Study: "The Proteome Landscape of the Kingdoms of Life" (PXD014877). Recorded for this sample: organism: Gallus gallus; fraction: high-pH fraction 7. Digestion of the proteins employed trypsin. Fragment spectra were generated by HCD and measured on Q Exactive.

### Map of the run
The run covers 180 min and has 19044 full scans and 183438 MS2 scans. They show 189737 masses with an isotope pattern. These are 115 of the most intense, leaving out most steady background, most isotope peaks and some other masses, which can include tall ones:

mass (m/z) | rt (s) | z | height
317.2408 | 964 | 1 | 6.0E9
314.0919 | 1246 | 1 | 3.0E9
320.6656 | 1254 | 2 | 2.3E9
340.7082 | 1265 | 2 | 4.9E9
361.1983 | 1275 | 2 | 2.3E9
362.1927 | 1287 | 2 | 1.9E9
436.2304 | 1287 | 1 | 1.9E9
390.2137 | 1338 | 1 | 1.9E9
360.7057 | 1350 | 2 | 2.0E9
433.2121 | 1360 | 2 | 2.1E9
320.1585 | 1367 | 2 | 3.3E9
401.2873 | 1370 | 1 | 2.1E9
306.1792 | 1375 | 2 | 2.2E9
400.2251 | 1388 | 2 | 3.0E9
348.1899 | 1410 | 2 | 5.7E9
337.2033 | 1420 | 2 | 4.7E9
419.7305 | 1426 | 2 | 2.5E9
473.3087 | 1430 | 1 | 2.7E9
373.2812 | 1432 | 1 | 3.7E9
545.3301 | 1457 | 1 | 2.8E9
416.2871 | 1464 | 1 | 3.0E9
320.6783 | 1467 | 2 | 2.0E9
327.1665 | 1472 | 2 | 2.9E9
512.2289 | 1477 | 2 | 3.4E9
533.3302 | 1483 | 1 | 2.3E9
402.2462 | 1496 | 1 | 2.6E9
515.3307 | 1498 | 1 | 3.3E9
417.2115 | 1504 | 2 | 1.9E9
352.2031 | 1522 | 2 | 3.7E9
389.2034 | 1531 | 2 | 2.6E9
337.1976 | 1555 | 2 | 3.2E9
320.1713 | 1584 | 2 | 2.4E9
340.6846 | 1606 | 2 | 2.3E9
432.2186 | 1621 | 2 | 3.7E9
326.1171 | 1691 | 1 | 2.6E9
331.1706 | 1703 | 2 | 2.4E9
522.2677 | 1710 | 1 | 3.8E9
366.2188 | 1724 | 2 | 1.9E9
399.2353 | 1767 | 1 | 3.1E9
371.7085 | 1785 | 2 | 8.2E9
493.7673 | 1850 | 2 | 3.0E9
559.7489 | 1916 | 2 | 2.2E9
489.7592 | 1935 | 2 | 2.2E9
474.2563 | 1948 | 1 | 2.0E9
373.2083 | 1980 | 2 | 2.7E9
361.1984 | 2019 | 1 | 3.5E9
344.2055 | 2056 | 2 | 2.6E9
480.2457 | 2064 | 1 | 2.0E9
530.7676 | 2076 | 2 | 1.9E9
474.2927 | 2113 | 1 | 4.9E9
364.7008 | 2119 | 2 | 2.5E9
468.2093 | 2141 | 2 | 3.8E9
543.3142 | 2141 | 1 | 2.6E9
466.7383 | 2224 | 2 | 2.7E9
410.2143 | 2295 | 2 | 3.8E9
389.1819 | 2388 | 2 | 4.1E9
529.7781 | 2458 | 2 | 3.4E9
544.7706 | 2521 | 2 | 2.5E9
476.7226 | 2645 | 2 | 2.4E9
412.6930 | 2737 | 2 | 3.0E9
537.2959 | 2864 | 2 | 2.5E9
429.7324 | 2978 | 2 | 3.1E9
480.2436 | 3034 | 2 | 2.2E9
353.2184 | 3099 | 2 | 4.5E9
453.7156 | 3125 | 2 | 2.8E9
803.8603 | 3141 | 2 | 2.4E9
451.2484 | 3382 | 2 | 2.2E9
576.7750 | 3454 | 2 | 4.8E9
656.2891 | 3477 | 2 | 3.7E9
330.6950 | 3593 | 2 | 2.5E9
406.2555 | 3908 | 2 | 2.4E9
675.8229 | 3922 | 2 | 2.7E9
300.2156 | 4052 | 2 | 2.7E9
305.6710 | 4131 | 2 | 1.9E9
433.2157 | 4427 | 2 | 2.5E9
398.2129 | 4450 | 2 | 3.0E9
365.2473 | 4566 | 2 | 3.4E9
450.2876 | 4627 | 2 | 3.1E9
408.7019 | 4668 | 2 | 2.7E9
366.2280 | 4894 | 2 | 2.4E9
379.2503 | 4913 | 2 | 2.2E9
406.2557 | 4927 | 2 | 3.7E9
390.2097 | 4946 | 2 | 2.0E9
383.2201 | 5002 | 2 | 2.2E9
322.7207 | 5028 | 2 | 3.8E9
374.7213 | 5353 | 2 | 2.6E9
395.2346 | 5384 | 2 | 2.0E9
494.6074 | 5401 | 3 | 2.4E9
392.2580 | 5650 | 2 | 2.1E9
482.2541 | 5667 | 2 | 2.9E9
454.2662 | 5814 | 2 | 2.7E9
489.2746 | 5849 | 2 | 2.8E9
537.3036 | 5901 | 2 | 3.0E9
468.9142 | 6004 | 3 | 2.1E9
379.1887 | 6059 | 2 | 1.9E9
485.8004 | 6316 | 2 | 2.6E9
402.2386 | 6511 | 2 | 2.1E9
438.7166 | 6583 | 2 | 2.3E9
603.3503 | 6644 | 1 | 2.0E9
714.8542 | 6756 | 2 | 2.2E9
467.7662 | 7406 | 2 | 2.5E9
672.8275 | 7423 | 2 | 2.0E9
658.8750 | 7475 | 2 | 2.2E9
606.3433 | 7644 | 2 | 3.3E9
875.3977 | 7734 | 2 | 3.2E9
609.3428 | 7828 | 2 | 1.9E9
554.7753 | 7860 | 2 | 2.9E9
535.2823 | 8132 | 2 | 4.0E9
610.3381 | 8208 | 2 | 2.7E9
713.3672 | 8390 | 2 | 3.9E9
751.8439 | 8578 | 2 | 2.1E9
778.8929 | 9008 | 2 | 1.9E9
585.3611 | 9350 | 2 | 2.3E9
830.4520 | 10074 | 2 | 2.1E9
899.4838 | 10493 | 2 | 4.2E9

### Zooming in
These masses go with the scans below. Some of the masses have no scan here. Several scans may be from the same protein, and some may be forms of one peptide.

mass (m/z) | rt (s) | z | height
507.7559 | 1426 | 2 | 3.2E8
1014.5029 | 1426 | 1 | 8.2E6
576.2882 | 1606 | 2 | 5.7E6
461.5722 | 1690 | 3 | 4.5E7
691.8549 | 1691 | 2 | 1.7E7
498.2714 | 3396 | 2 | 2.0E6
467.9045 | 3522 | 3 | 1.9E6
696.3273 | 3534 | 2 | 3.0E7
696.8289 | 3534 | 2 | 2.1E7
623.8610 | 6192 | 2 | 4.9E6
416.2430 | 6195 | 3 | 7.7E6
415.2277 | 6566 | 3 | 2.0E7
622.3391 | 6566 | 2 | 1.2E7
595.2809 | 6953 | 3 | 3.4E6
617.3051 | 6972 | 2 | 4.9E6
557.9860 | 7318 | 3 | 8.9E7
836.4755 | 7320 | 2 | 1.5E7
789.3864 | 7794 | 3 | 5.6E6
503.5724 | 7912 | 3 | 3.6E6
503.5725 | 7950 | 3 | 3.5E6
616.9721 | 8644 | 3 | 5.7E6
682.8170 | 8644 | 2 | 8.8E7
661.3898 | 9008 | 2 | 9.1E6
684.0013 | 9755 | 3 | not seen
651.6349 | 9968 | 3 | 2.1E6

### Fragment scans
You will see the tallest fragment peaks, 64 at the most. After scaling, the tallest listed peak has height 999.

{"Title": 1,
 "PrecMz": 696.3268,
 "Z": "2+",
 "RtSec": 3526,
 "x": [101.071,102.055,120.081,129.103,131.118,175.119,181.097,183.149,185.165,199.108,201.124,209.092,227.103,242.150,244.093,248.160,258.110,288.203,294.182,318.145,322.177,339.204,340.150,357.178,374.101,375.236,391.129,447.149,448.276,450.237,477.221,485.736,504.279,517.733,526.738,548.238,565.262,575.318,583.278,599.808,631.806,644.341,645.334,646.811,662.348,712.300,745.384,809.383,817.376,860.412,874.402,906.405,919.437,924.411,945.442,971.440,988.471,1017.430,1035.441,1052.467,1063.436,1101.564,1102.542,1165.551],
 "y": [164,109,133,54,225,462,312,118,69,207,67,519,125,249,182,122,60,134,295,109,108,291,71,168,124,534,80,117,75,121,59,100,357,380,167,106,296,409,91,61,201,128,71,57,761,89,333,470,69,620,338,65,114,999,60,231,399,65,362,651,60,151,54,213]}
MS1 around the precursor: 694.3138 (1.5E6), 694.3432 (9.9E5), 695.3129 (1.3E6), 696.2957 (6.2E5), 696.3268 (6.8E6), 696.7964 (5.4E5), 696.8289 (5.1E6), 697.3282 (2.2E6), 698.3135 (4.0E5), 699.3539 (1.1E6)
Likeliest peptide: EPIQDM[Oxidation]SAESIR
Confidence: 99%
Labelled peaks: 101.071 is Q immonium, 102.055 is a1, 175.119 is y1, 199.108 is a2, 201.124 is internal SI, 209.092 is b2-H2O, 227.103 is b2, 242.150 is internal IQ, 244.093 is internal QD, 288.203 is y2, 322.177 is b3-H2O, 339.204 is internal PIQ, 357.178 is internal IQD, 375.236 is y3, 391.129 is internal QDM[Oxidation], 450.237 is b4-H2O, 504.279 is y4, 517.733 is y9-H2O++, 526.738 is y9++, 565.262 is b5-H2O, 575.318 is y5, 583.278 is b5, 599.808 is y11-CH4SO++, 631.806 is y11++, 644.341 is y6-H2O, 662.348 is y6, 712.300 is b6-H2O, 745.384 is y7-CH4SO, 809.383 is y7, 860.412 is y8-CH4SO, 906.405 is y8-H2O, 924.411 is y8, 988.471 is y9-CH4SO, 1017.430 is b9, 1035.441 is y9-NH3, 1052.467 is y9, 1165.551 is y10

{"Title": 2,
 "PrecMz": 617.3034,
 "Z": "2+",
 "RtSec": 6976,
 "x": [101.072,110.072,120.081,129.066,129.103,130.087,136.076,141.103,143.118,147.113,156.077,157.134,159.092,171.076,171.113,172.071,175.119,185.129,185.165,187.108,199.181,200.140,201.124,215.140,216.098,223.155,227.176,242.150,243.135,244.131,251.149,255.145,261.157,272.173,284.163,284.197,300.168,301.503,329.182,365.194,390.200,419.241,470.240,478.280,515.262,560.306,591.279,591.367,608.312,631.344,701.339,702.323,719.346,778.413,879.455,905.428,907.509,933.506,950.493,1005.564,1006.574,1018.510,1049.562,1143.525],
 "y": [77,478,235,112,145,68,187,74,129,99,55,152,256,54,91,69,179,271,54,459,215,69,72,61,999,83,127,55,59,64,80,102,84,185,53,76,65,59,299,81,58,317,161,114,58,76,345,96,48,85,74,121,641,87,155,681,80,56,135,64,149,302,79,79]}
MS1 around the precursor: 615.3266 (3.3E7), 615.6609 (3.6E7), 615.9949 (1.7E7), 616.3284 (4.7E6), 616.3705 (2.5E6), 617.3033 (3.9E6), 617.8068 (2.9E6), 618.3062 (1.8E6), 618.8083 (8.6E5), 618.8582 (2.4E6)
Likeliest peptide: TNLWQGDFPR
Confidence: 99%
Labelled peaks: 101.072 is Q immonium, 120.081 is F immonium, 159.092 is W immonium, 175.119 is y1, 216.098 is b2, 255.145 is y2-NH3, 272.173 is y2, 300.168 is internal LW, 329.182 is b3, 419.241 is y3, 515.262 is b4, 701.339 is y6-H2O, 702.323 is y6-NH3, 719.346 is y6, 905.428 is y7, 1018.510 is y8
Probable co-eluting peptide: LAVATFAGIENK [z=2] - 147.113 is y1, 185.129 is b2, 261.157 is y2, 284.197 is b3, 390.200 is y3, 560.306 is y5, 631.344 is y6, 778.413 is y7, 879.455 is y8, 950.493 is y9, 1049.562 is y10

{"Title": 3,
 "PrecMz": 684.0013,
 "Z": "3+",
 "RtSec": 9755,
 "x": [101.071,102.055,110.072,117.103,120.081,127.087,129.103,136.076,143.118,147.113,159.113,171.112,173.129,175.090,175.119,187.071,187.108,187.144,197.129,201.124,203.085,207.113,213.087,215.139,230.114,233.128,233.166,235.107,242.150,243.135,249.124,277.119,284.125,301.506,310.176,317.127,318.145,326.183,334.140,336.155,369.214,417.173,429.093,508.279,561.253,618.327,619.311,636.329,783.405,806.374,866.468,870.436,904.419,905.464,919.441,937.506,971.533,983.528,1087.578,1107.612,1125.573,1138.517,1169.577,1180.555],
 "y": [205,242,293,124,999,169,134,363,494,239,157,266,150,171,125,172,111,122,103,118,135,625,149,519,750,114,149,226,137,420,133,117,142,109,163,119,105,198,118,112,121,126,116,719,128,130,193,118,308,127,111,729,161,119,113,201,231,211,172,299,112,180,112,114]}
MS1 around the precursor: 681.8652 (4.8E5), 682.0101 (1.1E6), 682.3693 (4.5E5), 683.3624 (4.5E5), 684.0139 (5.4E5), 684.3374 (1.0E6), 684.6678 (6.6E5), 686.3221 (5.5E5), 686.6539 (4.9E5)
Likeliest peptide: AVFEGFTEGEISFQPTYK
Confidence: 99%
Labelled peaks: 101.071 is Q immonium, 102.055 is E immonium, 120.081 is F immonium, 129.103 is y1-H2O, 136.076 is Y immonium, 143.118 is a2, 147.113 is y1, 171.112 is b2, 310.176 is y2, 334.140 is internal FEG, 508.279 is y4, 618.327 is y5-H2O, 619.311 is y5-NH3, 636.329 is y5, 783.405 is y6, 870.436 is y7, 983.528 is y8, 1169.577 is y10, 1180.555 is b11

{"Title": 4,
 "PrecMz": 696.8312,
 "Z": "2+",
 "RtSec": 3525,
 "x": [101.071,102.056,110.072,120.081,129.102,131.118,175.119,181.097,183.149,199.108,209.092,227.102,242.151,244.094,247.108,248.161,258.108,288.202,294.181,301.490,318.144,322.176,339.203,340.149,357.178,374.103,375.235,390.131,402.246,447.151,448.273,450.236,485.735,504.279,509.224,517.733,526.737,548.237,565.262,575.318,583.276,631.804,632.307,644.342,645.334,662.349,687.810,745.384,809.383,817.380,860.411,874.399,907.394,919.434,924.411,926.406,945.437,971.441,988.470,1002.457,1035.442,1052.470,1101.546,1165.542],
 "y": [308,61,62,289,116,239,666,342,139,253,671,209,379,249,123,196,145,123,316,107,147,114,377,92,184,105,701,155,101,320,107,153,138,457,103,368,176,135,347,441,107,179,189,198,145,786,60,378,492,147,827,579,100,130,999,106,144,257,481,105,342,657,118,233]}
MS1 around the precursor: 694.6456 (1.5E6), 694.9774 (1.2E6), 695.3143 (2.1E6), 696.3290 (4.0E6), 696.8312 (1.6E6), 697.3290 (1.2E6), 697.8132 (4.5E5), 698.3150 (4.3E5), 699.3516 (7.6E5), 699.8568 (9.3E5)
Likeliest peptide: EPIQDM[Oxidation]SAESIR selected as M+1
Confidence: 99%
Labelled peaks: 101.071 is Q immonium, 102.056 is a1, 175.119 is y1, 199.108 is a2, 209.092 is b2-H2O, 227.102 is b2, 242.151 is internal IQ, 244.094 is internal QD, 288.202 is y2, 322.176 is b3-H2O, 339.203 is internal PIQ, 357.178 is internal IQD, 375.235 is y3, 450.236 is b4-H2O, 504.279 is y4, 517.733 is y9-H2O++, 526.737 is y9++, 565.262 is b5-H2O, 575.318 is y5, 583.276 is b5, 631.804 is y11++, 632.307 is y11++ isotope, 644.342 is y6-H2O, 662.349 is y6, 687.810 is p-NH3++, 745.384 is y7-CH4SO, 809.383 is y7, 860.411 is y8-CH4SO, 907.394 is y8-NH3, 924.411 is y8, 988.470 is y9-CH4SO, 1035.442 is y9-NH3, 1052.470 is y9, 1165.542 is y10

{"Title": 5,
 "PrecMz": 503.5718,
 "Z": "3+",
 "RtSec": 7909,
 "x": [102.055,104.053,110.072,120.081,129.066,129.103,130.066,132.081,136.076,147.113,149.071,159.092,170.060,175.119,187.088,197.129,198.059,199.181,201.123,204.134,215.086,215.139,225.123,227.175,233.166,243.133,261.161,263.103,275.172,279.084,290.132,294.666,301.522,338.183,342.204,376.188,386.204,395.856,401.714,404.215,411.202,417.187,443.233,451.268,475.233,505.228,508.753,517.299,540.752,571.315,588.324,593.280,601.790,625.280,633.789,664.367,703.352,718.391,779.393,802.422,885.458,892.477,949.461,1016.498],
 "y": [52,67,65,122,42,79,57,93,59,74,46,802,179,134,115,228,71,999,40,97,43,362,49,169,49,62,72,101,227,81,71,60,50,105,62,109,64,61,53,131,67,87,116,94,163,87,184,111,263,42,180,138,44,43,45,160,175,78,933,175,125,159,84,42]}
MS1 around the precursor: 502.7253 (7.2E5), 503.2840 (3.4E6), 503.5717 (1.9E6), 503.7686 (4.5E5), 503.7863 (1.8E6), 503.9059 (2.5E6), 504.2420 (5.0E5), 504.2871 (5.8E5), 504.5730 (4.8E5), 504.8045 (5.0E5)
Likeliest peptide: ELWMM[Oxidation]VDHLYR
Confidence: 99%
Labelled peaks: 102.055 is a1, 104.053 is M immonium, 110.072 is H immonium, 136.076 is Y immonium, 159.092 is W immonium, 175.119 is y1, 215.139 is a2, 225.123 is b2-H2O, 243.133 is b2, 294.666 is y4++, 338.183 is y2, 401.714 is y6++, 411.202 is b3-H2O, 443.233 is y7-CH4SO++, 451.268 is y3, 475.233 is y7++, 508.753 is y8-CH4SO++, 540.752 is y8++, 588.324 is y4, 601.790 is y9-CH4SO++, 625.280 is y9-NH3++, 633.789 is y9++, 703.352 is y5, 802.422 is y6, 885.458 is y7-CH4SO, 949.461 is y7, 1016.498 is y8-CH4SO
Probable co-eluting peptide: LIDFLEAGK [z=2] - 147.113 is y1, 204.134 is y2, 227.175 is b2, 275.172 is y3, 342.204 is b3, 404.215 is y4, 517.299 is y5, 664.367 is y6, 779.393 is y7, 892.477 is y8

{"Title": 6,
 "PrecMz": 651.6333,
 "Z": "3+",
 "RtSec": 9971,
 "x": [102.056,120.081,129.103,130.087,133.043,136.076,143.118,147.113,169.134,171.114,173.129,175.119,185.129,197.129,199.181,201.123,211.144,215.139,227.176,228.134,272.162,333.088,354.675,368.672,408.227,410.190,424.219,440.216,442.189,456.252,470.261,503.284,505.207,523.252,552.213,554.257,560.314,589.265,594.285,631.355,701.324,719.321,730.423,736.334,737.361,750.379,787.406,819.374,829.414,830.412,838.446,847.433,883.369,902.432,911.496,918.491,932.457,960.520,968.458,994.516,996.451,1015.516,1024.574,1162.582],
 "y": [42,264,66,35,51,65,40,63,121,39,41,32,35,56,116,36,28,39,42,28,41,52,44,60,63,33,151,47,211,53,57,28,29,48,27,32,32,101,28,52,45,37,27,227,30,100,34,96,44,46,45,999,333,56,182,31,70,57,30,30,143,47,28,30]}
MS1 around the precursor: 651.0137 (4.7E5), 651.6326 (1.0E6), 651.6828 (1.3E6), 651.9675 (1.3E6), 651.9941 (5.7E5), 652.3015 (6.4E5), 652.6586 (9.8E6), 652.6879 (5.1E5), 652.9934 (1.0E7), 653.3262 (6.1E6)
Likeliest peptide: LGC[Carbamidomethyl]DVDMFLDFHDIQK
Confidence: 90%
Labelled peaks: 120.081 is F immonium, 129.103 is y1-H2O, 130.087 is y1-NH3, 133.043 is C(cam) immonium, 143.118 is a2, 147.113 is y1, 171.114 is b2, 503.284 is y4, 787.406 is y6, 883.369 is y14-NH3++, 902.432 is y7, 1015.516 is y8, 1162.582 is y9

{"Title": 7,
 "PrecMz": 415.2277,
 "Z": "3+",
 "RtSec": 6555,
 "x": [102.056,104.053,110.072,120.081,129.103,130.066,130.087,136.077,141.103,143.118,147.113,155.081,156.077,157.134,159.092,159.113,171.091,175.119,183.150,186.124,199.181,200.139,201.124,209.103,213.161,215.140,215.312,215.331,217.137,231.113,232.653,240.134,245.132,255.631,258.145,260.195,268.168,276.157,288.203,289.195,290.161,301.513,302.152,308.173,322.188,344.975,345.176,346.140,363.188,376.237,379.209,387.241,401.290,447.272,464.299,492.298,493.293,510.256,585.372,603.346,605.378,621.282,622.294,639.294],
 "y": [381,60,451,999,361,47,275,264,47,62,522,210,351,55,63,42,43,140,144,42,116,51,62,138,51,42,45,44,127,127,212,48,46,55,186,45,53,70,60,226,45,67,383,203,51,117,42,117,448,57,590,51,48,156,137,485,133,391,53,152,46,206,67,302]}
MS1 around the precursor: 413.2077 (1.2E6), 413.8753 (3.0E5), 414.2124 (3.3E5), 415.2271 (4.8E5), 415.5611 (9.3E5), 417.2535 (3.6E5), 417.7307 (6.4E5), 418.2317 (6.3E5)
Likeliest peptide: GIHALIEFSEK
Confidence: 99%
Labelled peaks: 102.056 is E immonium, 110.072 is H immonium, 120.081 is F immonium, 129.103 is y1-H2O, 130.066 is y2-NH3++, 130.087 is y1-NH3, 143.118 is a2, 147.113 is y1, 209.103 is internal HA, 255.631 is y4++, 258.145 is y2-H2O, 276.157 is y2, 290.161 is b3-H2O, 308.173 is b3, 322.188 is internal IHA, 345.176 is y3-H2O, 363.188 is y3, 379.209 is b4, 464.299 is a5, 492.298 is b5, 510.256 is y4, 605.378 is b6, 639.294 is y5

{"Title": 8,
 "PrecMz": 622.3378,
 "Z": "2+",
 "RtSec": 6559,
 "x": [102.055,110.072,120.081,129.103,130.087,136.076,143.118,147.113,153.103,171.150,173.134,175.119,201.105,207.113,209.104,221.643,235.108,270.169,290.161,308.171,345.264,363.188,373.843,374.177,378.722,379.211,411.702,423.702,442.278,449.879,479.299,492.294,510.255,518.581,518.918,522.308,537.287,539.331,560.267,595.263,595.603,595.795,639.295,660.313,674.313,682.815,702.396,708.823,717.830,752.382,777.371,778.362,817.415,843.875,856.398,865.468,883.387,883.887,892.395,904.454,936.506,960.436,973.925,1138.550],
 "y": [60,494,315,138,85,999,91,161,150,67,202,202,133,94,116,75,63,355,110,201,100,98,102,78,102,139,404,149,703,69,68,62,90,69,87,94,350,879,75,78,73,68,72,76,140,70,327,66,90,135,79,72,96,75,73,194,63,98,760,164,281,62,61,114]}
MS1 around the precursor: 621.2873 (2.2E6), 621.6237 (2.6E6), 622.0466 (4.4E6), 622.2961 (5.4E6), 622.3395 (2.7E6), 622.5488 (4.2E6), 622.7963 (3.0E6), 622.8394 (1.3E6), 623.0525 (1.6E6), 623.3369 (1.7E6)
The same neutral mass as scan 7, in a different charge state and at about the same time. The peaks in common include that scan's b3, b4, b5, y1, y3, y4 and y5.
Likeliest peptide: GIHALIEFSEK
Confidence: 99%
Labelled peaks: 102.055 is E immonium, 110.072 is H immonium, 120.081 is F immonium, 129.103 is y1-H2O, 130.087 is y1-NH3, 143.118 is a2, 147.113 is y1, 153.103 is b2-H2O, 290.161 is b3-H2O, 308.171 is b3, 363.188 is y3, 379.211 is b4, 492.294 is b5, 510.255 is y4, 537.287 is y9++, 639.295 is y5, 752.382 is y6, 865.468 is y7, 936.506 is y8

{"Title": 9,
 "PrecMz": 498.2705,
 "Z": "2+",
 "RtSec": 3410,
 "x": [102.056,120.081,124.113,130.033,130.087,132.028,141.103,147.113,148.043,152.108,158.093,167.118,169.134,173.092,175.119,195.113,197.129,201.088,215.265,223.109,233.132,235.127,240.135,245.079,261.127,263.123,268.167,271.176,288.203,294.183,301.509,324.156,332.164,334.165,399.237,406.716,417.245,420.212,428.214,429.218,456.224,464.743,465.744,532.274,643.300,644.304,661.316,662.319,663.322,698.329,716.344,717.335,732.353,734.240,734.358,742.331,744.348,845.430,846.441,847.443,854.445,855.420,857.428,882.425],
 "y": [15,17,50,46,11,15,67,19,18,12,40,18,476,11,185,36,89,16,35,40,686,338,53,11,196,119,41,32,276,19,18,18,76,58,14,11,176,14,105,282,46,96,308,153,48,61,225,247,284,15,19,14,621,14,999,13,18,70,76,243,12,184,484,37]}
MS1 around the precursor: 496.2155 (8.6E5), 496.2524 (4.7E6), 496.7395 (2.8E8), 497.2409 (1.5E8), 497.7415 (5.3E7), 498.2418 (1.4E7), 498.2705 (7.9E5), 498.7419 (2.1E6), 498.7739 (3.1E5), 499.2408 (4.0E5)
Likeliest peptide: unknown

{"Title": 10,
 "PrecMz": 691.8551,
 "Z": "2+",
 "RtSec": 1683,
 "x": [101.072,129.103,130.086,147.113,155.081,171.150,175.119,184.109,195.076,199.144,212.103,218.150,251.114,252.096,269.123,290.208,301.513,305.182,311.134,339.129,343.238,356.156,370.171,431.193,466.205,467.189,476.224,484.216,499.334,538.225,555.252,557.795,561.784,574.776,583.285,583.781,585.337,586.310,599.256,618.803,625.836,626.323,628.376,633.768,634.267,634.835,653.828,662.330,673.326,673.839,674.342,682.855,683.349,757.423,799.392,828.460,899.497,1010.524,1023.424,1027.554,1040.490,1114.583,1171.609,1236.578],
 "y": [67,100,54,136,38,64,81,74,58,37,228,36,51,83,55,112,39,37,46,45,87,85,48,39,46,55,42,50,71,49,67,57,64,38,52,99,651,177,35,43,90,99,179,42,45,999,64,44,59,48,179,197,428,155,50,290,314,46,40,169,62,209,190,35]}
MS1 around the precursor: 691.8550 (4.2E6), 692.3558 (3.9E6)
Likeliest peptide: NPGSQAAEERPVK
Confidence: 99%
Labelled peaks: 101.072 is Q immonium, 129.103 is y1-H2O, 130.086 is y1-NH3, 147.113 is y1, 155.081 is internal PG, 184.109 is a2, 195.076 is b2-NH3, 212.103 is b2, 251.114 is b3-H2O, 252.096 is b3-NH3, 269.123 is b3, 339.129 is b4-NH3, 343.238 is y3, 356.156 is b4, 370.171 is internal PGSQ, 466.205 is b5-H2O, 467.189 is b5-NH3, 484.216 is b5, 499.334 is y4, 538.225 is b6-NH3, 555.252 is b6, 557.795 is y10++, 586.310 is y11++, 618.803 is b12++, 625.836 is y12-H2O++, 626.323 is y12-NH3++, 628.376 is y5, 634.835 is y12++, 682.855 is p-H2O++, 683.349 is p-NH3++, 757.423 is y6, 828.460 is y7, 899.497 is y8, 1010.524 is y9-NH3, 1027.554 is y9, 1040.490 is b10, 1114.583 is y10, 1171.609 is y11

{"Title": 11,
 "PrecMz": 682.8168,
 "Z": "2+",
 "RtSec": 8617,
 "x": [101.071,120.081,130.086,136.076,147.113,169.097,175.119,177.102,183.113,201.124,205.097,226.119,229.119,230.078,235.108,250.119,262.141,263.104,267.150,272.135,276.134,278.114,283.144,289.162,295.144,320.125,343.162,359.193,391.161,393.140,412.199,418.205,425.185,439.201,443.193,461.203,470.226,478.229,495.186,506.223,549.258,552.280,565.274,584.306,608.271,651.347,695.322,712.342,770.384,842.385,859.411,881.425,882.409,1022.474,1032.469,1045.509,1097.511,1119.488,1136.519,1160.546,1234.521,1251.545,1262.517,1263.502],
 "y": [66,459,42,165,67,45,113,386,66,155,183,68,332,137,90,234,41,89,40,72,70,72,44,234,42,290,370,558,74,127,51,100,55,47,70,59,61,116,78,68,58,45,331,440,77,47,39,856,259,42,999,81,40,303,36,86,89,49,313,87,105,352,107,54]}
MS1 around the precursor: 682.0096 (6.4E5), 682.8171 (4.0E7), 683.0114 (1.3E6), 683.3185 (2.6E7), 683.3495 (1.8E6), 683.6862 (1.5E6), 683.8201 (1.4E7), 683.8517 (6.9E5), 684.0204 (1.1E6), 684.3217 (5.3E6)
Likeliest peptide: IDNYFFFENR
Confidence: 99%
Labelled peaks: 120.081 is F immonium, 136.076 is Y immonium, 175.119 is y1, 201.124 is a2, 229.119 is b2, 230.078 is internal DN, 250.119 is internal NY-CO, 267.150 is internal FF-CO, 272.135 is y2-NH3, 278.114 is internal NY, 289.162 is y2, 295.144 is internal FF, 343.162 is b3, 391.161 is internal FEN, 393.140 is internal DNY, 418.205 is y3, 425.185 is internal NYF, 478.229 is a4, 506.223 is b4, 565.274 is y4, 695.322 is y5-NH3, 712.342 is y5, 842.385 is y6-NH3, 859.411 is y6, 1022.474 is y7, 1119.488 is y8-NH3, 1136.519 is y8, 1234.521 is y9-NH3, 1251.545 is y9

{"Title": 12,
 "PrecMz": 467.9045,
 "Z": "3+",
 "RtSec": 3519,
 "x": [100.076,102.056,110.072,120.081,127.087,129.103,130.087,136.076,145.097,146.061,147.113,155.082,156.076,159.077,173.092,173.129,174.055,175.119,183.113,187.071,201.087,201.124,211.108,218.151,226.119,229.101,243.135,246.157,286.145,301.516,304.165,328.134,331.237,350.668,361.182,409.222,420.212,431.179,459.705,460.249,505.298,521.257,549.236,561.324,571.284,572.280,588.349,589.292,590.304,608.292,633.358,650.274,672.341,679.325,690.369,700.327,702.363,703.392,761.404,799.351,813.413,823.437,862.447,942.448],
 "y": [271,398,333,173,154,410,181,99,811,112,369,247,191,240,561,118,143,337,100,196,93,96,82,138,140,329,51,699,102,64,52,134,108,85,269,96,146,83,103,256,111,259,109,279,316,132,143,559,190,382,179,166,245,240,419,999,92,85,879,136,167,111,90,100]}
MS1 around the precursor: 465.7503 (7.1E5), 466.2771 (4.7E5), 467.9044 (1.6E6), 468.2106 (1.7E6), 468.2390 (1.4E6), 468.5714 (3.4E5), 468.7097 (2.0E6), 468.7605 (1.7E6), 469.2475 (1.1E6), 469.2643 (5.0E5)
Likeliest peptide: VREE[Carbamidomethyl]EIEVDAR
Confidence: 30%
Close rivals: VRE[Carbamidomethyl]EEIEVDAR [30%]; [Carbamidomethyl]-VREEEIEVDAR [5%]
Labelled peaks, taking the likeliest candidate: 102.056 is E immonium, 175.119 is y1, 246.157 is y2, 286.145 is b4++, 350.668 is b5++, 361.182 is y3, 460.249 is y4, 521.257 is b8++, 571.284 is b4, 589.292 is y5, 700.327 is b5, 813.413 is b6, 942.448 is b7

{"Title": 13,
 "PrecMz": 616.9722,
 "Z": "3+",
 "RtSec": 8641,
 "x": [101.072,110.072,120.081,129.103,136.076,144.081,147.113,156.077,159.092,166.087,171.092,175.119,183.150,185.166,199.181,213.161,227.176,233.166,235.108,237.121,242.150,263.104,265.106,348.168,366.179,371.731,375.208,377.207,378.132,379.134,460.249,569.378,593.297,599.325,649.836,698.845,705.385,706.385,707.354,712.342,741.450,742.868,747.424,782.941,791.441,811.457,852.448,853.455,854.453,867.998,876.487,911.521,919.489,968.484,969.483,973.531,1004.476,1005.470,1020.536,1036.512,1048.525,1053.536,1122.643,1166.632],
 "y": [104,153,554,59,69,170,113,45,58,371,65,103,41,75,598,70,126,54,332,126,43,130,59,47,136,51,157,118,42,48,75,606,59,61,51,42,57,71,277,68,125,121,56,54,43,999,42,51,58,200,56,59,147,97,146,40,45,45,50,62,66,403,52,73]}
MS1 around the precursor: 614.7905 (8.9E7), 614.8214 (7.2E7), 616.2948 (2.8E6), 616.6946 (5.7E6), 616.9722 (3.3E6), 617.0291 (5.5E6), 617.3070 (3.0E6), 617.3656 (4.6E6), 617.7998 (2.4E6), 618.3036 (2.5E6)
Likeliest peptide: LDHPVLHVSWNDAQAF
Confidence: 90%
Labelled peaks: 101.072 is Q immonium, 110.072 is H immonium, 120.081 is F immonium, 159.092 is W immonium, 166.087 is y1, 237.121 is y2, 348.168 is b3-H2O, 366.179 is b3, 649.836 is b11++, 698.845 is b12-NH3++, 707.354 is b12++, 742.868 is b13++, 911.521 is b8, 1166.632 is b10-H2O

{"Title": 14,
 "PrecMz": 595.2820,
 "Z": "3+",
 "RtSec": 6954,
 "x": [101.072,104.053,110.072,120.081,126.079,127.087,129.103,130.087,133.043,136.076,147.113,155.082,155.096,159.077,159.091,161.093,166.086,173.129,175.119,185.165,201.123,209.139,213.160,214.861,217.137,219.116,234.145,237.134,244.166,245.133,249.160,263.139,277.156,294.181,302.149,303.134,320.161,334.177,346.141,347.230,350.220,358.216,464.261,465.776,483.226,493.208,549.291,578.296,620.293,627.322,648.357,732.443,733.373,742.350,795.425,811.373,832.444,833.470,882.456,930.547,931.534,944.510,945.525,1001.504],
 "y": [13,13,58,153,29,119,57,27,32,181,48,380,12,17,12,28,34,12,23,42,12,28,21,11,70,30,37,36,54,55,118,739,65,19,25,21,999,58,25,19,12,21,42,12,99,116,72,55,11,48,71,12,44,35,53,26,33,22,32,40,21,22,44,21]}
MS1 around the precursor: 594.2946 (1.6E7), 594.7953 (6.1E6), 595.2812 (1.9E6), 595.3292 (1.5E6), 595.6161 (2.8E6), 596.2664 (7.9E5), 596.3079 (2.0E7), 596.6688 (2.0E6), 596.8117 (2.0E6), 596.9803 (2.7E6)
Likeliest peptide: HVIGGYDC[Carbamidomethyl]SFVSDLSK
Confidence: 99%
Labelled peaks: 110.072 is H immonium, 120.081 is F immonium, 129.103 is y1-H2O, 130.087 is y1-NH3, 133.043 is C(cam) immonium, 136.076 is Y immonium, 147.113 is y1, 209.139 is a2, 234.145 is y2, 237.134 is b2, 334.177 is internal SFV, 347.230 is y3, 350.220 is b3, 464.261 is b5, 549.291 is y5, 627.322 is b6, 648.357 is y6, 742.350 is b7, 795.425 is y7, 882.456 is y8

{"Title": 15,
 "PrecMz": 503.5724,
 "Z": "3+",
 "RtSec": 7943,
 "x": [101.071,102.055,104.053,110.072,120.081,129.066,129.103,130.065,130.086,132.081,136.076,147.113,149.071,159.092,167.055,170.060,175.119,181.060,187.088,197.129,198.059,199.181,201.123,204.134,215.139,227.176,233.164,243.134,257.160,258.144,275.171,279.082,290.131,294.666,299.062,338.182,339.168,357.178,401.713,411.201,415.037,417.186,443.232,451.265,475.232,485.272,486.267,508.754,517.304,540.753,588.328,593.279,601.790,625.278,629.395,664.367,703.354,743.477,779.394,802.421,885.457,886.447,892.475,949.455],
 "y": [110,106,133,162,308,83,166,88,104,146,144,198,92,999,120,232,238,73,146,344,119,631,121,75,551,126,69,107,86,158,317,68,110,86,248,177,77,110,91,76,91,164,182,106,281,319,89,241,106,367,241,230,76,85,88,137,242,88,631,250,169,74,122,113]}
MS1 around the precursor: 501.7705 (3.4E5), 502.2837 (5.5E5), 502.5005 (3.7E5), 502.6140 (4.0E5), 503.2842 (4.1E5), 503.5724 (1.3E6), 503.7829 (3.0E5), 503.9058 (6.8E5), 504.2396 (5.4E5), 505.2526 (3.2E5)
Same precursor as scan 5. Shared peaks include that scan's y4, y4++, y5, y6, y6++, y7, y7++ and y8++.
Likeliest peptide: ELWMM[Oxidation]VDHLYR
Confidence: 99%
Labelled peaks: 102.055 is a1, 104.053 is M immonium, 110.072 is H immonium, 136.076 is Y immonium, 159.092 is W immonium, 175.119 is y1, 215.139 is a2, 243.134 is b2, 294.666 is y4++, 338.182 is y2, 401.713 is y6++, 411.201 is b3-H2O, 443.232 is y7-CH4SO++, 451.265 is y3, 475.232 is y7++, 508.754 is y8-CH4SO++, 540.753 is y8++, 588.328 is y4, 625.278 is y9-NH3++, 703.354 is y5, 802.421 is y6, 885.457 is y7-CH4SO, 949.455 is y7

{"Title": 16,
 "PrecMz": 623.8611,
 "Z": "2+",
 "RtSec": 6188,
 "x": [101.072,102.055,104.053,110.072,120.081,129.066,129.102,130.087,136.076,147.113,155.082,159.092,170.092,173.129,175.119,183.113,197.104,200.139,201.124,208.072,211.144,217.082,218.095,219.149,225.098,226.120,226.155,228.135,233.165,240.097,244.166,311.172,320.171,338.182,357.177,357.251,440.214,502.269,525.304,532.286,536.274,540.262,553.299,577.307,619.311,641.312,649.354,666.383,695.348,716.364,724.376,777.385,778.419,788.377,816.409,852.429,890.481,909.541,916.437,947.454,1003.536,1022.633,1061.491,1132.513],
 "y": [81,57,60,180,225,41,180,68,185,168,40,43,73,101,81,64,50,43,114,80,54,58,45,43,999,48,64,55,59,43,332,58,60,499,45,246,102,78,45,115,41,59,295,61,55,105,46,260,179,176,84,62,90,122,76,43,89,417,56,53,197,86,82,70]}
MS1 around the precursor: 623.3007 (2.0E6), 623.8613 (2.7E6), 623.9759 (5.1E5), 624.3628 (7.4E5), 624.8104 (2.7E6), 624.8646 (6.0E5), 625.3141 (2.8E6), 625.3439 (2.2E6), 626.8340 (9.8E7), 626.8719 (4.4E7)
Likeliest peptide: SHIPVNELIPK
Confidence: 99%
Labelled peaks: 102.055 is E immonium, 110.072 is H immonium, 129.102 is y1-H2O, 130.087 is y1-NH3, 147.113 is y1, 197.104 is a2, 211.144 is internal IP, 225.098 is b2, 226.155 is y2-H2O, 244.166 is y2, 311.172 is internal PVN, 320.171 is b3-H2O, 338.182 is b3, 357.177 is internal NEL, 357.251 is y3, 440.214 is internal PVNE, 553.299 is internal PVNEL, 666.383 is internal PVNELI, 777.385 is b7, 890.481 is b8, 909.541 is y8, 1022.633 is y9

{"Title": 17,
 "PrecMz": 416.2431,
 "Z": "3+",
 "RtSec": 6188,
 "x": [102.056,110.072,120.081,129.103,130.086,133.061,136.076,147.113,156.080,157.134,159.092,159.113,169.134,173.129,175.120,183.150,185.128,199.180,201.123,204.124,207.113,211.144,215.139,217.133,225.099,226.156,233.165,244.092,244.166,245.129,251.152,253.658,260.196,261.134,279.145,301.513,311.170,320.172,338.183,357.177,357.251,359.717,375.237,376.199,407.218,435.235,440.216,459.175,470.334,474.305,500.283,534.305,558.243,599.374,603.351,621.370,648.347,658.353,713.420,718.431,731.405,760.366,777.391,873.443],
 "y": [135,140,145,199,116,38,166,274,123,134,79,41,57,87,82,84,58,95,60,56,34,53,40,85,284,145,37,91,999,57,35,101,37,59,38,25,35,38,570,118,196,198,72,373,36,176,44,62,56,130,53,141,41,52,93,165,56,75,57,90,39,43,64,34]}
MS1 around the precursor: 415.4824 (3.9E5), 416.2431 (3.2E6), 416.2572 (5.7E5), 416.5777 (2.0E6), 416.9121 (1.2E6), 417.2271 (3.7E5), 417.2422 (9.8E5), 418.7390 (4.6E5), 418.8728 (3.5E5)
Same neutral mass as scan 16, at another charge and at about the same time. Shared peaks include that scan's b2, b3, b7, y1, y2 and y3.
Likeliest peptide: SHIPVNELIPK
Confidence: 99%
Labelled peaks: 102.056 is E immonium, 110.072 is H immonium, 129.103 is y1-H2O, 130.086 is y1-NH3, 147.113 is y1, 183.150 is internal IP-CO, 211.144 is internal IP, 225.099 is b2, 226.156 is y2-H2O, 244.092 is internal NE, 244.166 is y2, 251.152 is internal HI, 311.170 is internal PVN, 320.172 is b3-H2O, 338.183 is b3, 357.177 is internal NEL, 357.251 is y3, 435.235 is b4, 440.216 is internal PVNE, 470.334 is y4, 534.305 is b5, 599.374 is y5, 648.347 is b6, 713.420 is y6, 760.366 is b7-NH3, 777.391 is b7, 873.443 is b8-NH3

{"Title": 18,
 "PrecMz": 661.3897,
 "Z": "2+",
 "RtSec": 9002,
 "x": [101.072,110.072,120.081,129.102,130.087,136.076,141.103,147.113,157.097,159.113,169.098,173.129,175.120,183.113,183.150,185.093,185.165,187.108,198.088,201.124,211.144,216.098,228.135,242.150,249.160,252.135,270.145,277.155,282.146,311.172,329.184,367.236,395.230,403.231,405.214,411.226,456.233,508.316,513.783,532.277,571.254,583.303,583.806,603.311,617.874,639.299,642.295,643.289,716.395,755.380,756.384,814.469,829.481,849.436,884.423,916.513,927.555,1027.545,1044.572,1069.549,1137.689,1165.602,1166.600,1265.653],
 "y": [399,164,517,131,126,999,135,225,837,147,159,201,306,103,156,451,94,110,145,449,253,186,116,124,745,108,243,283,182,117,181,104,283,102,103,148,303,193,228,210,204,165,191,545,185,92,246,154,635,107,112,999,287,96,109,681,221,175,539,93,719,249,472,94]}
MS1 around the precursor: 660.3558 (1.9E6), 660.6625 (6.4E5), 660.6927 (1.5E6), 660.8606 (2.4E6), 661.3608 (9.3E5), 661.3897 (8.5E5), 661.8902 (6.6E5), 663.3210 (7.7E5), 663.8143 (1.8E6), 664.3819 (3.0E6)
Likeliest peptide: SPPIIPTLDQLK
Confidence: 99%
Labelled peaks: 101.072 is Q immonium, 129.102 is y1-H2O, 130.087 is y1-NH3, 147.113 is y1, 157.097 is a2, 185.093 is b2, 282.146 is b3, 367.236 is a4, 395.230 is b4, 508.316 is b5, 617.874 is y11++, 814.469 is y7, 916.513 is b9-H2O, 927.555 is y8, 1044.572 is b10-H2O, 1137.689 is y10

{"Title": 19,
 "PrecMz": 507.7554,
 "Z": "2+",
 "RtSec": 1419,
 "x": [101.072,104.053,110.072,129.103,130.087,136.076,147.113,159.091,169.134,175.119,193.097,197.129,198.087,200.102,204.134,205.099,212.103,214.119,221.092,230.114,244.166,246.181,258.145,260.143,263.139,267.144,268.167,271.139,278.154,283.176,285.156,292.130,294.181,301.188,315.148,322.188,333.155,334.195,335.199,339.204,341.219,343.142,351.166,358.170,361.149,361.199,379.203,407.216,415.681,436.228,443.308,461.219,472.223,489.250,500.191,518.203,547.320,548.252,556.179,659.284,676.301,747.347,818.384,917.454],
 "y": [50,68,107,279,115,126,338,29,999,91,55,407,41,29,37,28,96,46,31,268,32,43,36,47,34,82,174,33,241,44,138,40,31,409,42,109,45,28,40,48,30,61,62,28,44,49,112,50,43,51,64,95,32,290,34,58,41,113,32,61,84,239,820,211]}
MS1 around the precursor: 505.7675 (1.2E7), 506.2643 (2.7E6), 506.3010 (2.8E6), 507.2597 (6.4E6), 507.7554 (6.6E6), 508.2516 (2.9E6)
Likeliest peptide: PVAAQSC[Carbamidomethyl]PGK
Confidence: 99%
Labelled peaks: 101.072 is Q immonium, 129.103 is y1-H2O, 130.087 is y1-NH3, 147.113 is y1, 169.134 is a2, 197.129 is b2, 200.102 is internal AQ, 204.134 is y2, 268.167 is b3, 271.139 is internal AAQ, 283.176 is y3-H2O, 301.188 is y3, 339.204 is b4, 358.170 is internal AAQS, 461.219 is y4, 548.252 is y5, 659.284 is y6-NH3, 747.347 is y7, 818.384 is y8, 917.454 is y9

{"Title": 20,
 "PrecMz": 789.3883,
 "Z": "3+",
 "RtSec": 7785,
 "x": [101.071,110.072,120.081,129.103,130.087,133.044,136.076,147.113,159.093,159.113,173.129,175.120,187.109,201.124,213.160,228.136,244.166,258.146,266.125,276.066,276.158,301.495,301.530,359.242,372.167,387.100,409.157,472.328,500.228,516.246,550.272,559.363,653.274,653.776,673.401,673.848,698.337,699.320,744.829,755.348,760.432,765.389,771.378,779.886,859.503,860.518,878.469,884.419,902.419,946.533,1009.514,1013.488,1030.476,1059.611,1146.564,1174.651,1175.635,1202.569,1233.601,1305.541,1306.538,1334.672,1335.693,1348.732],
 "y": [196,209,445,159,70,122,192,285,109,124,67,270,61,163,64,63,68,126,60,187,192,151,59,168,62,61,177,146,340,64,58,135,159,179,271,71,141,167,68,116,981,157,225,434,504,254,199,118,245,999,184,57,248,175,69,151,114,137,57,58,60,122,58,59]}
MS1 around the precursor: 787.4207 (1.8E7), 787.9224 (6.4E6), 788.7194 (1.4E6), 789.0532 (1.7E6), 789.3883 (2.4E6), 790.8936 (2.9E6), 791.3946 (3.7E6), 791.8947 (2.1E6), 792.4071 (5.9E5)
Likeliest peptide: FSHQPTGFQC[Carbamidomethyl]DLSVSNSIAIR selected as M+2
Confidence: 99%
Labelled peaks: 101.071 is Q immonium, 110.072 is H immonium, 120.081 is F immonium, 133.044 is C(cam) immonium, 159.113 is internal SV-CO, 173.129 is internal LS-CO, 175.120 is y1, 187.109 is internal SV, 201.124 is internal LS, 266.125 is internal HQ, 276.066 is internal C[Carbamidomethyl]D, 359.242 is y3, 372.167 is b3, 472.328 is y4, 500.228 is b4, 559.363 is y5, 653.274 is b11++, 653.776 is b11++ isotope, 673.401 is y6, 698.337 is b6, 744.829 is b13-NH3++, 755.348 is b7, 760.432 is y7, 859.503 is y8, 884.419 is b8-H2O, 902.419 is b8, 946.533 is y9, 1030.476 is b9, 1059.611 is y10, 1174.651 is y11, 1305.541 is b11, 1306.538 is b11 isotope, 1334.672 is y12

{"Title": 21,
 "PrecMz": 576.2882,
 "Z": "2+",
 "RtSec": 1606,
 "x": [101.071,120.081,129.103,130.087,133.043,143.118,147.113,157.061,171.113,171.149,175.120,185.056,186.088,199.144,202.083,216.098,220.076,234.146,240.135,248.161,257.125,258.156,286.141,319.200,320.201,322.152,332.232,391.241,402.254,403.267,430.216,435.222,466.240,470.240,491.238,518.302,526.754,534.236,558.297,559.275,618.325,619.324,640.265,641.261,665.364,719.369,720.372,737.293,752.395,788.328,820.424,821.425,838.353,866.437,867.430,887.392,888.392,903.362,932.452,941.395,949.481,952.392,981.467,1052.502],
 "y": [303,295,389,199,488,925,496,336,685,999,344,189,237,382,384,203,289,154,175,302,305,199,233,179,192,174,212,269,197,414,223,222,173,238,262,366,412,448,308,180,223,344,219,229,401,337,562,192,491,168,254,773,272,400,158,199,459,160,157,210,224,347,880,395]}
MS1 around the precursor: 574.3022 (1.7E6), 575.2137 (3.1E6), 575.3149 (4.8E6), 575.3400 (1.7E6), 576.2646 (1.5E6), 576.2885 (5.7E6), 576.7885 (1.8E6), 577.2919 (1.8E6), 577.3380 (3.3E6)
Likeliest peptide: VADNSFDAK[Carbamidomethyl]K
Confidence: 90%
Labelled peaks: 120.081 is F immonium, 129.103 is y1-H2O, 130.087 is y1-NH3, 143.118 is a2, 147.113 is y1, 171.113 is b2, 286.141 is b3, 332.232 is y2, 403.267 is y3, 491.238 is y8++, 526.754 is y9++, 665.364 is y5, 752.395 is y6, 866.437 is y7, 981.467 is y8, 1052.502 is y9

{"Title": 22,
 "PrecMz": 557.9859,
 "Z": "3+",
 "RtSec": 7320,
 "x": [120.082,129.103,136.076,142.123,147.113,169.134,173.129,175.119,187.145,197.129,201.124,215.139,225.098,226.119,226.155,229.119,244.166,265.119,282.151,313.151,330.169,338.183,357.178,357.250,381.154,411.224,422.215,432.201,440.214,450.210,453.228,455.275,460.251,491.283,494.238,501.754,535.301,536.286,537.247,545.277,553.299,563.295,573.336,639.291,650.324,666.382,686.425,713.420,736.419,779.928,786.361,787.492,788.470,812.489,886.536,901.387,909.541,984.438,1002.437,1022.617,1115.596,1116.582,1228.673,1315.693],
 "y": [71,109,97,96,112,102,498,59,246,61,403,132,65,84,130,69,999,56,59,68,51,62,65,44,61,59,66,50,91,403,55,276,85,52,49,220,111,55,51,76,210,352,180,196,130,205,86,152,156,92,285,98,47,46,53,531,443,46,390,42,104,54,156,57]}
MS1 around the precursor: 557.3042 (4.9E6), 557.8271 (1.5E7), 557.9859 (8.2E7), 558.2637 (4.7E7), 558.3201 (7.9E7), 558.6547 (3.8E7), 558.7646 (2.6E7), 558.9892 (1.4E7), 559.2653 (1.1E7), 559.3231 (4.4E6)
Compared with scan 16, the neutral mass is about 425.23 Da heavier. Shared peaks include that scan's y1, y2, y3, y8 and y9. Moved by the same mass: that scan's b2 to 650.324 (b6 here), b8 to 1315.693 (b12 here).
Likeliest peptide: ISPQSHIPVNELIPK
Confidence: 99%
Labelled peaks: 129.103 is y1-H2O, 147.113 is y1, 173.129 is a2, 201.124 is b2, 226.155 is y2-H2O, 244.166 is y2, 313.151 is internal SPQ, 338.183 is internal SHI, 357.178 is internal NEL, 357.250 is y3, 440.214 is internal PVNE, 450.210 is internal PQSH, 455.275 is y8++, 491.283 is y13+++, 553.299 is internal PVNEL, 563.295 is internal PQSHI, 650.324 is b6, 666.382 is internal PVNELI, 713.420 is y6, 736.419 is y13++, 779.928 is y14++, 812.489 is y7, 909.541 is y8, 1022.617 is y9, 1315.693 is b12

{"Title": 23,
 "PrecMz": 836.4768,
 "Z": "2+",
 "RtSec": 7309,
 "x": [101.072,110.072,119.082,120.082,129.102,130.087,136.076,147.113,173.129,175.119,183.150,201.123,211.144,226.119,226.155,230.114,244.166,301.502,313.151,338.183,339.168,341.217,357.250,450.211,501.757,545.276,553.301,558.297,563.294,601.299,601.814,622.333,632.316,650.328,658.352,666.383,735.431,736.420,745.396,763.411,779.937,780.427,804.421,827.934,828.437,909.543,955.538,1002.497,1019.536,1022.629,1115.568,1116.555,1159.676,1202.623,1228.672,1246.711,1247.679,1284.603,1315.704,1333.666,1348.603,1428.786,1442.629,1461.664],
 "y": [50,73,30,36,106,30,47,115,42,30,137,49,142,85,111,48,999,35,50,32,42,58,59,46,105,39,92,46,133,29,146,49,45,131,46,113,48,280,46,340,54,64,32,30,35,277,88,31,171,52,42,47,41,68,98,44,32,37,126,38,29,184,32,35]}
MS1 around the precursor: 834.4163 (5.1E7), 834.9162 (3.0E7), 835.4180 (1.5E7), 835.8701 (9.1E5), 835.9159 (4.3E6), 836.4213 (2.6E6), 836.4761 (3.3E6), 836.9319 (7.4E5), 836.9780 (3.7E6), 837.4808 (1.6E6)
The same neutral mass as scan 22, in a different charge state and at about the same time. The peaks in common include that scan's b12, y1, y2, y3, y8, y9, y13++ and y14++.
Likeliest peptide: ISPQSHIPVNELIPK
Confidence: 99%
Labelled peaks: 101.072 is Q immonium, 110.072 is H immonium, 129.102 is y1-H2O, 130.087 is y1-NH3, 147.113 is y1, 173.129 is a2, 183.150 is internal IP-CO, 201.123 is b2, 211.144 is internal IP, 226.119 is internal PQ, 226.155 is y2-H2O, 244.166 is y2, 313.151 is internal SPQ, 338.183 is internal SHI, 357.250 is y3, 450.211 is internal PQSH, 553.301 is internal PVNEL, 563.294 is internal PQSHI, 601.814 is b11++, 622.333 is a6, 632.316 is b6-H2O, 650.328 is b6, 658.352 is b12++, 666.383 is internal PVNELI, 736.420 is y13++, 745.396 is b7-H2O, 763.411 is b7, 779.937 is y14++, 909.543 is y8, 1022.629 is y9, 1159.676 is y10, 1202.623 is b11, 1246.711 is y11, 1315.704 is b12, 1428.786 is b13

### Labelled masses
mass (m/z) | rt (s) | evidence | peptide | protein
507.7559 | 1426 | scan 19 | PVAAQSC[Carbamidomethyl]PGK | NOLC1
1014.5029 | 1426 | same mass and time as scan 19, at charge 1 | PVAAQSC[Carbamidomethyl]PGK | NOLC1
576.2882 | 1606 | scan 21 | VADNSFDAK[Carbamidomethyl]K | NOLC1
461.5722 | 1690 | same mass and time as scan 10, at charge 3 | NPGSQAAEERPVK | MTPAP
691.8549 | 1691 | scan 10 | NPGSQAAEERPVK | MTPAP
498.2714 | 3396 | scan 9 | unknown | -
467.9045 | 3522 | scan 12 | VREE[Carbamidomethyl]EIEVDAR (only a guess) | NOLC1, if the peptide is right
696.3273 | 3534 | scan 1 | EPIQDM[Oxidation]SAESIR | INPP5B
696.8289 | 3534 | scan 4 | EPIQDM[Oxidation]SAESIR selected as M+1 | INPP5B
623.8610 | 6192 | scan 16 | SHIPVNELIPK | MTPAP
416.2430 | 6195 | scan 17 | SHIPVNELIPK | MTPAP
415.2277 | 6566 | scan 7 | GIHALIEFSEK | MTPAP
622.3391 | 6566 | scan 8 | GIHALIEFSEK | MTPAP
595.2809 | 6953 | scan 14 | HVIGGYDC[Carbamidomethyl]SFVSDLSK | MTPAP
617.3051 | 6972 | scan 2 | TNLWQGDFPR | SUMF2
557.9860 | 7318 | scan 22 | ISPQSHIPVNELIPK | MTPAP
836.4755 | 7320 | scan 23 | ISPQSHIPVNELIPK | MTPAP
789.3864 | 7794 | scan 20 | FSHQPTGFQC[Carbamidomethyl]DLSVSNSIAIR selected as M+2 | MTPAP
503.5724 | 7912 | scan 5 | ELWMM[Oxidation]VDHLYR | INPP5B
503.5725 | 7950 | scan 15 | ELWMM[Oxidation]VDHLYR | INPP5B
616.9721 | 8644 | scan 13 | LDHPVLHVSWNDAQAF | SUMF2
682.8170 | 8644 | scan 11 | IDNYFFFENR | MTPAP
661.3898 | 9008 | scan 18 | SPPIIPTLDQLK | MTPAP
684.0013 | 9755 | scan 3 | AVFEGFTEGEISFQPTYK | INPP5B
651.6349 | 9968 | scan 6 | LGC[Carbamidomethyl]DVDMFLDFHDIQK | MTPAP

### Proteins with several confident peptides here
- Scans 1, 3, 4, 5 and 15: 3 peptides of phosphoinositide 5-phosphatase (INPP5B, A0A8V0YD39). These scans cover residues 631-648, 861-872 and 897-907 of its 1061 residues.
- Scans 2 and 13: 2 peptides of Inactive C-alpha-formylglycine-generating enzyme 2 (SUMF2, A0A8V1AJR1). These scans cover residues 149-164 and 202-211 of its 323 residues.
- Scans 6, 7, 8, 10, 11, 14, 16, 17, 18, 20, 22 and 23: 9 peptides of Mitochondrial poly(A) polymerase (MTPAP, F1NBW0). These scans cover residues 92-112, 146-173, 234-249, 309-329, 386-397 and 406-421 of its 568 residues.
- Scans 19 and 21: 2 peptides of Nucleolar and coiled-body phosphoprotein 1 (NOLC1, A0A8V0Z6M3). These scans cover residues 229-238 and 632-641 of its 692 residues. Scan 12 may belong here too.